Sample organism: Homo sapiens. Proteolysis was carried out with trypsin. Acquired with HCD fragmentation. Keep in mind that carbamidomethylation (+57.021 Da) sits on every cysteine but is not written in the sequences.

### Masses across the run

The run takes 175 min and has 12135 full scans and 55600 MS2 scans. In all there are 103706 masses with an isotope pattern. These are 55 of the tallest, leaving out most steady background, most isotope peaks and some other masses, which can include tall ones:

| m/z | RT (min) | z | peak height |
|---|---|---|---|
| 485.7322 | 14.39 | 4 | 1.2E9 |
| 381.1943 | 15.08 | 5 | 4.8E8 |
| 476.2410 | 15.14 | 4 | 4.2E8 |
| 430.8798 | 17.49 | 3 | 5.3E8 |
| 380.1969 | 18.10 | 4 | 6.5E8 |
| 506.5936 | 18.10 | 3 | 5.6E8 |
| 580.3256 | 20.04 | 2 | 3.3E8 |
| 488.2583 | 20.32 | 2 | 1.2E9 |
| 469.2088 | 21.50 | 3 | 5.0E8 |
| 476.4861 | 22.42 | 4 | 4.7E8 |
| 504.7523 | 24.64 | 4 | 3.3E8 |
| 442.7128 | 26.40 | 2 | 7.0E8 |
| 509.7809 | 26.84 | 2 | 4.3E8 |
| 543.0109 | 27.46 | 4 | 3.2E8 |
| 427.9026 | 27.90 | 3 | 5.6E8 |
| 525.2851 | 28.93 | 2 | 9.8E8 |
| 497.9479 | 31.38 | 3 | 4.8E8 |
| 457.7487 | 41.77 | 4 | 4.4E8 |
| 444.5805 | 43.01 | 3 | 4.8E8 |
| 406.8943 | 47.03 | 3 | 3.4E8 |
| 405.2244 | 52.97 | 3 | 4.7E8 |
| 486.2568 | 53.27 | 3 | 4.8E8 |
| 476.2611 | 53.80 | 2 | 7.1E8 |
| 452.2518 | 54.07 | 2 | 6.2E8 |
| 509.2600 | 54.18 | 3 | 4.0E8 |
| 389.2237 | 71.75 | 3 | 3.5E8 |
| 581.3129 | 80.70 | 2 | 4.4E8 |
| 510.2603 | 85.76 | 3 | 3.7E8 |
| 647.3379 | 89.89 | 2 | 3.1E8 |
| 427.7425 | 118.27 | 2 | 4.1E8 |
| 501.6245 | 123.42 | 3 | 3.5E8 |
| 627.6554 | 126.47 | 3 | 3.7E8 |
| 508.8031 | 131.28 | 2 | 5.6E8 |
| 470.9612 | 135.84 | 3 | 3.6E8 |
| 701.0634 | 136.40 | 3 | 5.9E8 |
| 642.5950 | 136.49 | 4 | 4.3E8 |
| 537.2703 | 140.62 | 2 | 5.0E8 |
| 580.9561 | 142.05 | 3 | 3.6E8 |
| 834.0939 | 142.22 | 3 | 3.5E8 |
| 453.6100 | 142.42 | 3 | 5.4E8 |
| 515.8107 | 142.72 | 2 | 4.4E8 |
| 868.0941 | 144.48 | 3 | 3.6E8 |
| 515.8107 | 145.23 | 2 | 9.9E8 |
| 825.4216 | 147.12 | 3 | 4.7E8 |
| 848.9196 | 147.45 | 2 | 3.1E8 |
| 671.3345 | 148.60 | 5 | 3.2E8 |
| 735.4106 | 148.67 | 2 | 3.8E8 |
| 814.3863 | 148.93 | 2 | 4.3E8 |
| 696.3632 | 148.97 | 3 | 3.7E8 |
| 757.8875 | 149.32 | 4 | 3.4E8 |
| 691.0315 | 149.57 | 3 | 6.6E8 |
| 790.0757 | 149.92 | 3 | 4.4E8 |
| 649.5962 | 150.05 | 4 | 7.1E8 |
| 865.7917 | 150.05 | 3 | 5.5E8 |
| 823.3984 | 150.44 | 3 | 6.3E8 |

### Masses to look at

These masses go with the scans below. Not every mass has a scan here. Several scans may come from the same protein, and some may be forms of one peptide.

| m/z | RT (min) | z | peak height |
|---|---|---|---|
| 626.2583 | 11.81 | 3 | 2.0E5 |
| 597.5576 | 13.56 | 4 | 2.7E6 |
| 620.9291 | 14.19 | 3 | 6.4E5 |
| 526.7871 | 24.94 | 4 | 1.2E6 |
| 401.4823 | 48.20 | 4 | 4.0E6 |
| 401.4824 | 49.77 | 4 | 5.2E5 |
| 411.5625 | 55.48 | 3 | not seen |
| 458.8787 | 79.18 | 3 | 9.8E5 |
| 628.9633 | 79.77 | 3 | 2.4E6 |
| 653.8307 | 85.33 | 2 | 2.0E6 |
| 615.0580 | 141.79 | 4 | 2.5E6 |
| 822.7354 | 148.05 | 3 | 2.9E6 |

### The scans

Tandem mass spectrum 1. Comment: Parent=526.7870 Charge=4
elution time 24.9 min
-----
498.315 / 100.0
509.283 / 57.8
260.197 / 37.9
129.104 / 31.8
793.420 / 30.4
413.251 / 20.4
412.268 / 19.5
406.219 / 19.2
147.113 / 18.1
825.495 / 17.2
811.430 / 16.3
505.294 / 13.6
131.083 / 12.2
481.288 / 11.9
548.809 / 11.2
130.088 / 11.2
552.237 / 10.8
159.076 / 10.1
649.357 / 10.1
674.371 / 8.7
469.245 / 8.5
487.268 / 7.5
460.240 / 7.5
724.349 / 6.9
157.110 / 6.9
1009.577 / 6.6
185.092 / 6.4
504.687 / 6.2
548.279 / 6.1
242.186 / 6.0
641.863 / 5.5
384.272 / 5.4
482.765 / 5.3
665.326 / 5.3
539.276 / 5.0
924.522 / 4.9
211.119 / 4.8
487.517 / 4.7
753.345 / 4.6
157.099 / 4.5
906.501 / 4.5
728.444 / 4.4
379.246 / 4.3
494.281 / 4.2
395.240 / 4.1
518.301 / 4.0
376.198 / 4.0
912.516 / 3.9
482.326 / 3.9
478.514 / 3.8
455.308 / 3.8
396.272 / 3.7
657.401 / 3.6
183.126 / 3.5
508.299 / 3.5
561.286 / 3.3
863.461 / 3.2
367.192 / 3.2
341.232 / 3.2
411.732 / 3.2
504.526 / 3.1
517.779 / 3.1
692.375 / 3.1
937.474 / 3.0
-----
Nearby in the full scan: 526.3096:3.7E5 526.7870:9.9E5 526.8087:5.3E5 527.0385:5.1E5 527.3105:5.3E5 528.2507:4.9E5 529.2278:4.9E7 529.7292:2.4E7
Proposed peptides:
1) ASPARHTTSVSPSPAGRSPLK 99%
From: Dedicator of cytokinesis protein 4 (DOCK4, Q8N1I0)
Explained peaks:
y1-NH3	130.088
a2	131.083
y1	147.113
b2	159.076
y2	260.197
y8++	413.251
y19++++	487.268
y19++++ iso1	487.517
y10++	505.294
b11-H2O++	539.276
b11++	548.279
y11++	548.809
y13++	641.863
y19+++	649.357
y6	657.401
y14++	692.375
y7	728.444
y16++	811.430
y8	825.495
y9	912.516
y10	1009.577
Apparently also in the isolation window: KIHGEIDIK, 2+, precursor 526.81. Ions: b2 242.186, b3 379.246, y6 674.371, b7 793.420, b8 906.501

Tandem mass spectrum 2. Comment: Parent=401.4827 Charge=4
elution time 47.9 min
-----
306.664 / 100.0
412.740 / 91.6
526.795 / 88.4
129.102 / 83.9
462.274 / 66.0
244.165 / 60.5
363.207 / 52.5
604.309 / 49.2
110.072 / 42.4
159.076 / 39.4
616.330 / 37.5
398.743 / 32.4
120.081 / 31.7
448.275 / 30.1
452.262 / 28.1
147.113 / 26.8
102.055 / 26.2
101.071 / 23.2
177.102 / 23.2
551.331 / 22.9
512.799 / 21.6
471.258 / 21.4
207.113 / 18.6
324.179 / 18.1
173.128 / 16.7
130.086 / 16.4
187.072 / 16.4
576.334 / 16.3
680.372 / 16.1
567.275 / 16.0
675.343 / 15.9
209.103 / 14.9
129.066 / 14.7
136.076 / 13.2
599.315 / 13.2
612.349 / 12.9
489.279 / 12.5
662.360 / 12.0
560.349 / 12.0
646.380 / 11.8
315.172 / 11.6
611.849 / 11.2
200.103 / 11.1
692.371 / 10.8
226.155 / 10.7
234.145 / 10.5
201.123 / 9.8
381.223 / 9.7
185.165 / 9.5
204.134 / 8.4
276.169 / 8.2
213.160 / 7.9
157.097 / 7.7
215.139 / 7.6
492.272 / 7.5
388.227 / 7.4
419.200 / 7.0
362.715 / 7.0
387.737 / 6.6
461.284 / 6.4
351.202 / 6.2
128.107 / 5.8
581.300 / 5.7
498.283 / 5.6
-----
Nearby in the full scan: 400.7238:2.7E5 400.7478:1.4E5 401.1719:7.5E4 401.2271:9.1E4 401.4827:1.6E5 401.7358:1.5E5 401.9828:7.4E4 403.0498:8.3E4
Proposed peptides:
1) SRRPDLVVEVAHPK 99%
From: Isoform 2 of Aspartate dehydrogenase domain-containing protein (ASPDH, A6ND91-2)
Explained peaks:
imm(E)	102.055
imm(H)	110.072
y1-H2O	129.102
y1-NH3	130.086
y1	147.113
LV-CO internal	185.165
AH internal	209.103
LV internal	213.160
y2-H2O	226.155
y2	244.165
y5++	276.169
b5++	306.664
b6++	363.207
y3	381.223
b7++	412.740
y4	452.262
b8++	462.274
b9++	526.795
y5	551.331
b10++	576.334
b11++	611.849
b11++ iso1	612.349
y6-H2O	662.360
y6	680.372

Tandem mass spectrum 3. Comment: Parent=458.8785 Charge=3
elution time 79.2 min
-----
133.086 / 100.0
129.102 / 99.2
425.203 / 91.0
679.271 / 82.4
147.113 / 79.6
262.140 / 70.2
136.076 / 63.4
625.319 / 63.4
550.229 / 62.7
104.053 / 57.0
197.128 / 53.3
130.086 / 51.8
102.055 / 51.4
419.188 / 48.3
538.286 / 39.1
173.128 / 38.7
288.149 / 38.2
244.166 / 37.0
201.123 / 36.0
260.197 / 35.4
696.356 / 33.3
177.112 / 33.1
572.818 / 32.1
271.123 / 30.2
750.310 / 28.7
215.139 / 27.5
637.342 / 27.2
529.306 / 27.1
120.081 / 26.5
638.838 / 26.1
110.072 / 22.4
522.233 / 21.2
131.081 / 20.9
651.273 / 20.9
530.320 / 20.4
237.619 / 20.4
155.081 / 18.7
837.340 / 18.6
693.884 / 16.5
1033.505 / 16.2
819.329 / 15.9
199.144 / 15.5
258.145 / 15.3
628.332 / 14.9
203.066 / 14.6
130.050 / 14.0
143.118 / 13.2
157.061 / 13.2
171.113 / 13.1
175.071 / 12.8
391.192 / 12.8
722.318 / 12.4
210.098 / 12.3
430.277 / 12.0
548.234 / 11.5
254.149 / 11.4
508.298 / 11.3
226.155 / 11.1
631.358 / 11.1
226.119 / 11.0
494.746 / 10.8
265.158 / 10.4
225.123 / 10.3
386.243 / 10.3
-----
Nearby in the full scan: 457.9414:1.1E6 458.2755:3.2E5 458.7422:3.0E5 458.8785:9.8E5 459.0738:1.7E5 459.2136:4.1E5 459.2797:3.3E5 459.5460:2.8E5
Proposed peptides:
1) MRMMEASLYDK 99%
From: Dedicator of cytokinesis protein 4 (DOCK4, Q8N1I0)
Explained peaks:
imm(E)	102.055
imm(M)	104.053
y1-H2O	129.102
y1-NH3	130.086
imm(Y)	136.076
y1	147.113
SL-CO internal	173.128
SL internal	201.123
b3++	210.098
y2	262.140
b2-NH3	271.123
b2	288.149
a3	391.192
b3	419.188
y3	425.203
a4	522.233
y4	538.286
RMME internal	548.234
b4	550.229
y5	625.319
a5	651.273
b5	679.271
y6	696.356
a6	722.318
b6	750.310
b7-H2O	819.329
b7	837.340

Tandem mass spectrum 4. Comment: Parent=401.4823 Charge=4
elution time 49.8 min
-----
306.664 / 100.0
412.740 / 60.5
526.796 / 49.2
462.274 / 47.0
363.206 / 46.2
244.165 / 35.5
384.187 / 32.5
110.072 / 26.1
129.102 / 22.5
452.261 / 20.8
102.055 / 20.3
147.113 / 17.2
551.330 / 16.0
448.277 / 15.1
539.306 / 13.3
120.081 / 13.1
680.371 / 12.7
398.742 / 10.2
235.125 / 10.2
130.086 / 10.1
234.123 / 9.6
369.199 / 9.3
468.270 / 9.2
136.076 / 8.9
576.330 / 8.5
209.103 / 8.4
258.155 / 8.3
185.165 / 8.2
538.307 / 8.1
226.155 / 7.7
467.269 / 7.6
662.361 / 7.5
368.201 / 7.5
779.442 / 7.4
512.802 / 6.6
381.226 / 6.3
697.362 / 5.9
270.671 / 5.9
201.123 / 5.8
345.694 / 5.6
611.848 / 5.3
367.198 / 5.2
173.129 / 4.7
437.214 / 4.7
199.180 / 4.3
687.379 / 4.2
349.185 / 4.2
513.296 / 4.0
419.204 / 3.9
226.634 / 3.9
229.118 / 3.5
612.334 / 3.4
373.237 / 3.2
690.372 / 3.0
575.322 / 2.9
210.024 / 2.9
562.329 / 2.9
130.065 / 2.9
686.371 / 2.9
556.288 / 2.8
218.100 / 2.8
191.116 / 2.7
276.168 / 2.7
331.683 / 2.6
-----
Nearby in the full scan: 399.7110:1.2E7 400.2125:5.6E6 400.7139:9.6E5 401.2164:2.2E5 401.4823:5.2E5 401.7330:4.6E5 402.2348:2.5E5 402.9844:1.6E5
Same precursor as scan 2, but 2 min later. The peaks in common include that scan's b11++, y1, y2, y3, y4, y5, y5++ and y6.
Proposed peptides:
1) SRRPDLVVEVAHPK 99%
From: Isoform 2 of Aspartate dehydrogenase domain-containing protein (ASPDH, A6ND91-2)
Explained peaks:
imm(E)	102.055
imm(H)	110.072
y1-H2O	129.102
y1-NH3	130.086
y1	147.113
y3++	191.116
DL-CO internal	201.123
AH internal	209.103
y2-H2O	226.155
y4++	226.634
DL internal	229.118
y2	244.165
y5++	276.168
b5++	306.664
y6-H2O++	331.683
b6++	363.206
y3	381.226
b7++	412.740
EVAH internal	437.214
y4	452.261
b8++	462.274
b9++	526.796
y5	551.330
b10++	576.330
b11++	611.848
y6-H2O	662.361
y6	680.371
y7	779.442

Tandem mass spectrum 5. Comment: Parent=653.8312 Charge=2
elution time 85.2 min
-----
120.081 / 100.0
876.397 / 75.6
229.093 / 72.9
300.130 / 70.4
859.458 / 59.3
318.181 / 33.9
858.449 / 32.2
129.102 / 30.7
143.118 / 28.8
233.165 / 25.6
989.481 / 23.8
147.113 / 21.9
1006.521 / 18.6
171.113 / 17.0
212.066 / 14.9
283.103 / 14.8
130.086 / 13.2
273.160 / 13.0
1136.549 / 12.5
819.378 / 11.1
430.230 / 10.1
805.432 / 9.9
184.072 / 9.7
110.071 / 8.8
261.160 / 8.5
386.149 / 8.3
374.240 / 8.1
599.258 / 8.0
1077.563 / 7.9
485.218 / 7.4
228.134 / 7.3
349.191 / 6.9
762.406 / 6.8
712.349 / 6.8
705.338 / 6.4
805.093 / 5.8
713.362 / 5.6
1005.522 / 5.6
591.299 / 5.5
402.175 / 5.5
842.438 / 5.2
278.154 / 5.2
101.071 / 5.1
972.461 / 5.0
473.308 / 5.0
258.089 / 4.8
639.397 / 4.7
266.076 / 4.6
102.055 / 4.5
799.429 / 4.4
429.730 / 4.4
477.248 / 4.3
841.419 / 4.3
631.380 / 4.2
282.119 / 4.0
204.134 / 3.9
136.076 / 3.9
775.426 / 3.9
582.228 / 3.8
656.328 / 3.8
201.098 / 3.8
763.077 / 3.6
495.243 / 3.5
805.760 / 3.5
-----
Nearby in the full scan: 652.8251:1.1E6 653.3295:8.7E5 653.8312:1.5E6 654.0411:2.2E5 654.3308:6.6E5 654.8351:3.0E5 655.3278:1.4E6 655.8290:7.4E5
Proposed peptides:
1) GIFLGNNNQAMK 99%
From: Dedicator of cytokinesis protein 4 (DOCK4, Q8N1I0)
Explained peaks:
imm(Q)	101.071
imm(F)	120.081
y1-H2O	129.102
y1-NH3	130.086
a2	143.118
y1	147.113
b2	171.113
y2	278.154
b3	318.181
y3	349.191
y4	477.248
y9++	495.243
y6	705.338
y7	819.378
y8	876.397
y9-NH3	972.461
y9	989.481
y10	1136.549

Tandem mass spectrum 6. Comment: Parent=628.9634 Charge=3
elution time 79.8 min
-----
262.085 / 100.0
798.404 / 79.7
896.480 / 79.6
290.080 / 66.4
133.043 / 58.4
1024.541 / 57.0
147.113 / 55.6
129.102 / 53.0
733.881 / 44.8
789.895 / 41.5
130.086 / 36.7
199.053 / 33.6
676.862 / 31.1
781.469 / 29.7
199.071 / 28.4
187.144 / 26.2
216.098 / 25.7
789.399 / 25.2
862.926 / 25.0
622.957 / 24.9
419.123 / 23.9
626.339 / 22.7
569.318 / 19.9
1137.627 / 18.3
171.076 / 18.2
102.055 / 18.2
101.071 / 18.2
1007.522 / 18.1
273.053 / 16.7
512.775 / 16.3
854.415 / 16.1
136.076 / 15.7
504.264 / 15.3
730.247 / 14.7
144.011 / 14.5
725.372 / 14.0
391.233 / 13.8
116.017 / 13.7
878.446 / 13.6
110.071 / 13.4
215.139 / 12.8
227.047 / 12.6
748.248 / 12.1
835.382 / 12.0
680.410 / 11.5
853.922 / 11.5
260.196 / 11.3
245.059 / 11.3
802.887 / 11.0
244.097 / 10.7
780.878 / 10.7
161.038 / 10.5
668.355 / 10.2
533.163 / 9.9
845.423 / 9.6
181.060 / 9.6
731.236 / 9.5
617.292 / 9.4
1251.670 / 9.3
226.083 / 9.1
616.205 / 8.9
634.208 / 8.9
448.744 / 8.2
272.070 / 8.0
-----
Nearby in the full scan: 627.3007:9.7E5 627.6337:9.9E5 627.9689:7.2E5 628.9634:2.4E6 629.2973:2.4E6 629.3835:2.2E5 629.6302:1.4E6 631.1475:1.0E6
Proposed peptides:
1) CEENTNLQDTTRYLK 99%
From: Dedicator of cytokinesis protein 4 (DOCK4, Q8N1I0)
Explained peaks:
imm(Q)	101.071
imm(E)	102.055
y1-H2O	129.102
y1-NH3	130.086
a1	133.043
imm(Y)	136.076
y1	147.113
NT internal	216.098
y2	260.196
a2	262.085
b2-H2O	272.070
b2	290.080
y6++	391.233
b3	419.123
y7++	448.744
y8-NH3++	504.264
y8++	512.775
b4	533.163
y9++	569.318
b5-H2O	616.205
prec-H2O+++	622.957
y10++	626.339
b5	634.208
y11-NH3++	668.355
y11++	676.862
y5	680.410
y12-NH3++	725.372
b6-H2O	730.247
b6-NH3	731.236
y12++	733.881
b6	748.248
y13-H2O++	789.399
y13-NH3++	789.895
y13++	798.404
y14-H2O++	853.922
y14-NH3++	854.415
y14++	862.926
y7	896.480
y8-NH3	1007.522
y8	1024.541
y9	1137.627
y10	1251.670

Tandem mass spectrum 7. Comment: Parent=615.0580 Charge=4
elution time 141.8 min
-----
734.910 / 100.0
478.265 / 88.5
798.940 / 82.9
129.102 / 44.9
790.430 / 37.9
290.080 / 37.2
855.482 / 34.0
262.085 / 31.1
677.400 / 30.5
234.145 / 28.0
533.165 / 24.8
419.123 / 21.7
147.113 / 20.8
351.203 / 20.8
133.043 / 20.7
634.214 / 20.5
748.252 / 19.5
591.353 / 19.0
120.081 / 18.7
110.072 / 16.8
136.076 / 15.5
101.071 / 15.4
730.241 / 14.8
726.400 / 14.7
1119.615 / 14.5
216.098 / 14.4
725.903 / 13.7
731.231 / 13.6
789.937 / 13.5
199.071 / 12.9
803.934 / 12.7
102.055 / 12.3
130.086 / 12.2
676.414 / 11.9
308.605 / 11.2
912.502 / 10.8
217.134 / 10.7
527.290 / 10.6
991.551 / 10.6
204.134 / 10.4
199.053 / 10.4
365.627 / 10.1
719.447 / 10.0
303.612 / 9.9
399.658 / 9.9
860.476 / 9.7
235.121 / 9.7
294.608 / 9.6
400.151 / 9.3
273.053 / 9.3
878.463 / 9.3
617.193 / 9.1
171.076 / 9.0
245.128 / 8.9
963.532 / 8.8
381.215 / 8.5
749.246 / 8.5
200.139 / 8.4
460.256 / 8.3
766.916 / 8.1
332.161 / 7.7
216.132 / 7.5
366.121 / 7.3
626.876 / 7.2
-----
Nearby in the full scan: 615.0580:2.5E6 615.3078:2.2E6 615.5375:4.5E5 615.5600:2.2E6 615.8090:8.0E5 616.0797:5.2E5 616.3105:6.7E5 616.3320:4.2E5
Against scan 6, the neutral mass is about 572.33 Da heavier. Shared peaks include scan 6's b2, b3, b4, b5, b6 and y1. Shifted by that mass, divided by the ion's charge: that scan's y6++ to 677.400 (y11++ here), y7++ to 734.910 (y12++ here), y8++ to 798.940 (y13++ here), y9++ to 855.482 (y14++ here), y10++ to 912.502 (y15++ here).
Proposed peptides:
1) CEENTNLQDTTRYLKLPFSK 99%
From: Dedicator of cytokinesis protein 4 (DOCK4, Q8N1I0)
Explained peaks:
imm(Q)	101.071
imm(E)	102.055
imm(F)	120.081
y1-H2O	129.102
y1-NH3	130.086
a1	133.043
imm(Y)	136.076
y1	147.113
NT internal	216.098
y2-H2O	216.132
PF-CO internal	217.134
y2	234.145
PF internal	245.128
a2	262.085
b2	290.080
PFS internal	332.161
y3	381.215
b3	419.123
y4-H2O	460.256
y4	478.265
b4	533.165
y5	591.353
y10++	626.876
b5	634.214
y11++	677.400
y6	719.447
y12-H2O++	725.903
y12-NH3++	726.400
b6-H2O	730.241
b6-NH3	731.231
y12++	734.910
b6	748.252
y13-H2O++	789.937
y13-NH3++	790.430
y13++	798.940
y14++	855.482
y15++	912.502

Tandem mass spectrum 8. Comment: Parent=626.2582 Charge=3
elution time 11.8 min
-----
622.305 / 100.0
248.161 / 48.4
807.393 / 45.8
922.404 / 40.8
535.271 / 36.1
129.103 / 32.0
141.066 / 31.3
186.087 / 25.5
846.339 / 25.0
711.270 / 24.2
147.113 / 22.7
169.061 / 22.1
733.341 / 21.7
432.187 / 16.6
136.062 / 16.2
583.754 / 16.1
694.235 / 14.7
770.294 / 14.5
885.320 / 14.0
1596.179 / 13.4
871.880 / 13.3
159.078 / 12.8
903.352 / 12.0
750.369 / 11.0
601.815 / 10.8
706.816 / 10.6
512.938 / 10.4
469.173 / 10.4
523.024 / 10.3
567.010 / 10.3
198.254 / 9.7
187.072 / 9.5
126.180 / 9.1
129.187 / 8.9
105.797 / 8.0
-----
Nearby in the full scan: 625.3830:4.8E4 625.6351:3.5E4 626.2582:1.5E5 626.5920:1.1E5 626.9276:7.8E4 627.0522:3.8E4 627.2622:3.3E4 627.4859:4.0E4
Proposed peptides:
1) ANSEHN(+0.98)GPM(+15.99)DGQSGTETK 55%
2) ANSEHN(+0.98)GP(+15.99)MDGQSGTETK 35%
From: Heat shock 70 kDa protein 4L (HSPA4L, O95757)
Explained peaks, taking the likeliest candidate:
y1-H2O	129.103
GT-H2O internal	141.066
y1	147.113
GT internal	159.078
b2-NH3	169.061
b2	186.087
y2	248.161
b9-H2O++	469.173
y5	535.271
y11++	583.754
y6	622.305
b7-NH3	694.235
b7	711.270
y7-NH3	733.341
y7	750.369
y8	807.393
y16++	846.339
y9	922.404

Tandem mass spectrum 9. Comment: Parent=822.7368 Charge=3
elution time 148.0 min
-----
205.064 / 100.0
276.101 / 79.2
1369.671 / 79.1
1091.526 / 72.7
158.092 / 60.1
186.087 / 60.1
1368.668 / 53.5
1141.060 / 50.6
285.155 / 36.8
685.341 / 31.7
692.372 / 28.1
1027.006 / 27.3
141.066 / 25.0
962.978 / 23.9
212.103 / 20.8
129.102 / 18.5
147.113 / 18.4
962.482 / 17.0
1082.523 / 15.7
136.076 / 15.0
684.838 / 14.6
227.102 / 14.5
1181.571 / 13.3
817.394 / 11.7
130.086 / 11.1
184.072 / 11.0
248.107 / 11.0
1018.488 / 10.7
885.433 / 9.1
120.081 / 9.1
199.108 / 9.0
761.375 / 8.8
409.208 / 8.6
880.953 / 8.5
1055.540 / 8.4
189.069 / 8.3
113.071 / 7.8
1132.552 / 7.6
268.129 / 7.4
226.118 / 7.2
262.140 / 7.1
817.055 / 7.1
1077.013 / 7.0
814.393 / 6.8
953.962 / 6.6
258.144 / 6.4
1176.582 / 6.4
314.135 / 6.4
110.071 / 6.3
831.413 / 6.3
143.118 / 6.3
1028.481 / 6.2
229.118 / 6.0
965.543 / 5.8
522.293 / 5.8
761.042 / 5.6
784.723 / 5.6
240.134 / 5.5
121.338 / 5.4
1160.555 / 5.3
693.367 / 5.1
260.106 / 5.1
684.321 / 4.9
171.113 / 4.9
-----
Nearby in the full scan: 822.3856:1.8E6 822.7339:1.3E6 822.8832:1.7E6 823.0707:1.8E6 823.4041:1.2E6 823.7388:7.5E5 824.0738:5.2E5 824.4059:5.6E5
Proposed peptides:
1) NAVEEYVYDFRDRLGTVYEK 99%
From: Heat shock 70 kDa protein 4L (HSPA4L, O95757)
Explained peaks:
imm(F)	120.081
y1-H2O	129.102
y1-NH3	130.086
imm(Y)	136.076
AV-CO internal	143.118
y1	147.113
a2	158.092
AV internal	171.113
b2	186.087
VE internal	229.118
y2-H2O	258.144
b3-NH3	268.129
b3	285.155
y11++	692.372
y18+++	761.042
y18+++ iso1	761.375
y19+++	784.723
prec-NH3+++	817.055
prec-NH3+++ iso1	817.394
y13++	831.413
y14++	880.953
y15-NH3++	953.962
y15++	962.482
y15++ iso1	962.978
y8	965.543
y16-NH3++	1018.488
y16++	1027.006
y17-H2O++	1082.523
y17++	1091.526
y18-NH3++	1132.552
y18++	1141.060
b19++	1160.555
y19++	1176.582
Apparently also in the isolation window: M(+15.99)GAPESGLAEYLFDK, 2+, precursor 822.38. Ions: b2 205.064, y2 262.140, b3 276.101, y3 409.208, y4 522.293, y6 814.393, y7 885.433, y9 1055.540, y12 1368.668

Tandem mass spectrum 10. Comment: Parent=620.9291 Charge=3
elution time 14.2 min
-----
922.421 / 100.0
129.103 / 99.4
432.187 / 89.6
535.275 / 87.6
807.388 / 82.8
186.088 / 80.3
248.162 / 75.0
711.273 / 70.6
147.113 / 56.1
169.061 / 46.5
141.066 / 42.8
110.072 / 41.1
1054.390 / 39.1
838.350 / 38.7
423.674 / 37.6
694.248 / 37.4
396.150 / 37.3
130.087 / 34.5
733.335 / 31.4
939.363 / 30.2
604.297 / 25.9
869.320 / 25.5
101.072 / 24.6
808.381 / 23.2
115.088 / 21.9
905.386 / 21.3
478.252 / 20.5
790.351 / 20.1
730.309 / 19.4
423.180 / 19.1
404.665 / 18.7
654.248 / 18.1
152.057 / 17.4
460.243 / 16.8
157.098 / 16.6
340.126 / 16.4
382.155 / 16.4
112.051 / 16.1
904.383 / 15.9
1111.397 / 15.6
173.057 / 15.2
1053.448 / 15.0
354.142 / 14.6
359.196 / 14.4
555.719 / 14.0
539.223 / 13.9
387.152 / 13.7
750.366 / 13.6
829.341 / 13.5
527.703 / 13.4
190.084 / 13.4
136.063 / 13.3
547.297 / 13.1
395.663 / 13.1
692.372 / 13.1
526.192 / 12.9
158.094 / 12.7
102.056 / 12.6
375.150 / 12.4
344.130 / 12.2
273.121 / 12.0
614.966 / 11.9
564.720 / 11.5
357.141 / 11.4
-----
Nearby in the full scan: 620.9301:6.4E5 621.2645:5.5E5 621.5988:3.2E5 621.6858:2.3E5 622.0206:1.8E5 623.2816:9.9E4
Proposed peptides:
1) ANSEHN(+0.98)GPMDGQSGTETK 98%
From: Heat shock 70 kDa protein 4L (HSPA4L, O95757)
Explained peaks:
imm(Q)	101.072
imm(E)	102.056
imm(H)	110.072
y1-H2O	129.103
y1-NH3	130.087
y1	147.113
a2	158.094
b2-NH3	169.061
N(+0.98)G internal	173.057
b2	186.088
y2	248.162
b3	273.121
PMD internal	344.130
SEH internal	354.142
y3-H2O	359.196
SGTE internal	375.150
b8-H2O++	395.663
b8-NH3++	396.150
b8++	404.665
y4-H2O	460.243
y4	478.252
b10++	527.703
y5	535.275
b5	539.223
y6-H2O	604.297
b6	654.248
b7-NH3	694.248
b7	711.273
y14++	730.309
y7-NH3	733.335
y7	750.366
y8	807.388
y16-H2O++	829.341
y16++	838.350
y9-NH3	905.386
y9	922.421
b9	939.363
y10	1053.448
b10	1054.390

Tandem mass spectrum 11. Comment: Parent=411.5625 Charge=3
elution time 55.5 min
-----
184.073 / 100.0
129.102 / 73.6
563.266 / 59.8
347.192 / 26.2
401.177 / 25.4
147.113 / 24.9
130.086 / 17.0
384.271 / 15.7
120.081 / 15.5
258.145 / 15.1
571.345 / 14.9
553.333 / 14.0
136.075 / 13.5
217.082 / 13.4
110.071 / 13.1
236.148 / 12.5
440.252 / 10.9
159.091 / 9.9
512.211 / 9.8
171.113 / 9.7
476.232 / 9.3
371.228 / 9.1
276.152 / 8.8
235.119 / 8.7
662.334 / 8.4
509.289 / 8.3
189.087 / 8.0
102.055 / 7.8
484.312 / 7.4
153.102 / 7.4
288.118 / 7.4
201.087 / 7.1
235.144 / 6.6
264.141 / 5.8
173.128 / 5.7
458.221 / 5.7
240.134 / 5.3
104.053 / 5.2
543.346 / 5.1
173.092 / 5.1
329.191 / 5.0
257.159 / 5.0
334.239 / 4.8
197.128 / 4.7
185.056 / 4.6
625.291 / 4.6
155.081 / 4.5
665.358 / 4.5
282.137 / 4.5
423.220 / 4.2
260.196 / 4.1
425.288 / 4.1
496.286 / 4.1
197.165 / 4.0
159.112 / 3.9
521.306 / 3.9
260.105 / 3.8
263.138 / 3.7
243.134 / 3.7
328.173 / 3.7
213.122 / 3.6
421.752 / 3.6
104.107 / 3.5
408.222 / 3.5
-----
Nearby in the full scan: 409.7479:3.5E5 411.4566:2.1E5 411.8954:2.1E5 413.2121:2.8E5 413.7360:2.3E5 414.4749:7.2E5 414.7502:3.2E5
Proposed peptides:
1) KIEISVSEAEK 99%
From: Sorting nexin-4 (SNX4, O95219)
Explained peaks:
imm(E)	102.055
y1-H2O	129.102
y1-NH3	130.086
y1	147.113
y2-H2O	258.145
y2	276.152
y5++	282.137
SEA internal	288.118
y3	347.192
b3	371.228
y8-NH3++	423.220
y4-H2O	458.221
y4	476.232
b4	484.312
a5	543.346
b5-H2O	553.333
y5	563.266
b5	571.345
y6	662.334

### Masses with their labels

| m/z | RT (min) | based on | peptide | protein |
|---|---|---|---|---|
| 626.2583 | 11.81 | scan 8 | ANSEHN(+0.98)GPM(+15.99)DGQSGTETK (site uncertain) | HSPA4L |
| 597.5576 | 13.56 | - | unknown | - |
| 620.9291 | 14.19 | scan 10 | ANSEHN(+0.98)GPMDGQSGTETK | HSPA4L |
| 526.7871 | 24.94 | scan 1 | ASPARHTTSVSPSPAGRSPLK | DOCK4 |
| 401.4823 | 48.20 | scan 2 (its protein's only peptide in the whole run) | SRRPDLVVEVAHPK | ASPDH (rests on one peptide) |
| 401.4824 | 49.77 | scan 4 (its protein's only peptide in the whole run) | SRRPDLVVEVAHPK | ASPDH (rests on one peptide) |
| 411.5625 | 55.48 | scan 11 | KIEISVSEAEK | SNX4 |
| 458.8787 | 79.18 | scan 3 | MRMMEASLYDK | DOCK4 |
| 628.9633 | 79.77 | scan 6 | CEENTNLQDTTRYLK | DOCK4 |
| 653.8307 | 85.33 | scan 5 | GIFLGNNNQAMK | DOCK4 |
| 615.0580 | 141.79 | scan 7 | CEENTNLQDTTRYLKLPFSK | DOCK4 |
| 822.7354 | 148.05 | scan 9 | NAVEEYVYDFRDRLGTVYEK | HSPA4L |

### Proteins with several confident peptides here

- Scans 1, 3, 5, 6 and 7: 5 peptides of Dedicator of cytokinesis protein 4 (DOCK4, Q8N1I0). These scans cover residues 530-561, 1295-1305 and 1798-1818 of its 1966 residues.
- Scans 8, 9 and 10: 2 peptides of Heat shock 70 kDa protein 4L (HSPA4L, O95757). These scans cover residues 622-641 and 802-819 of its 839 residues.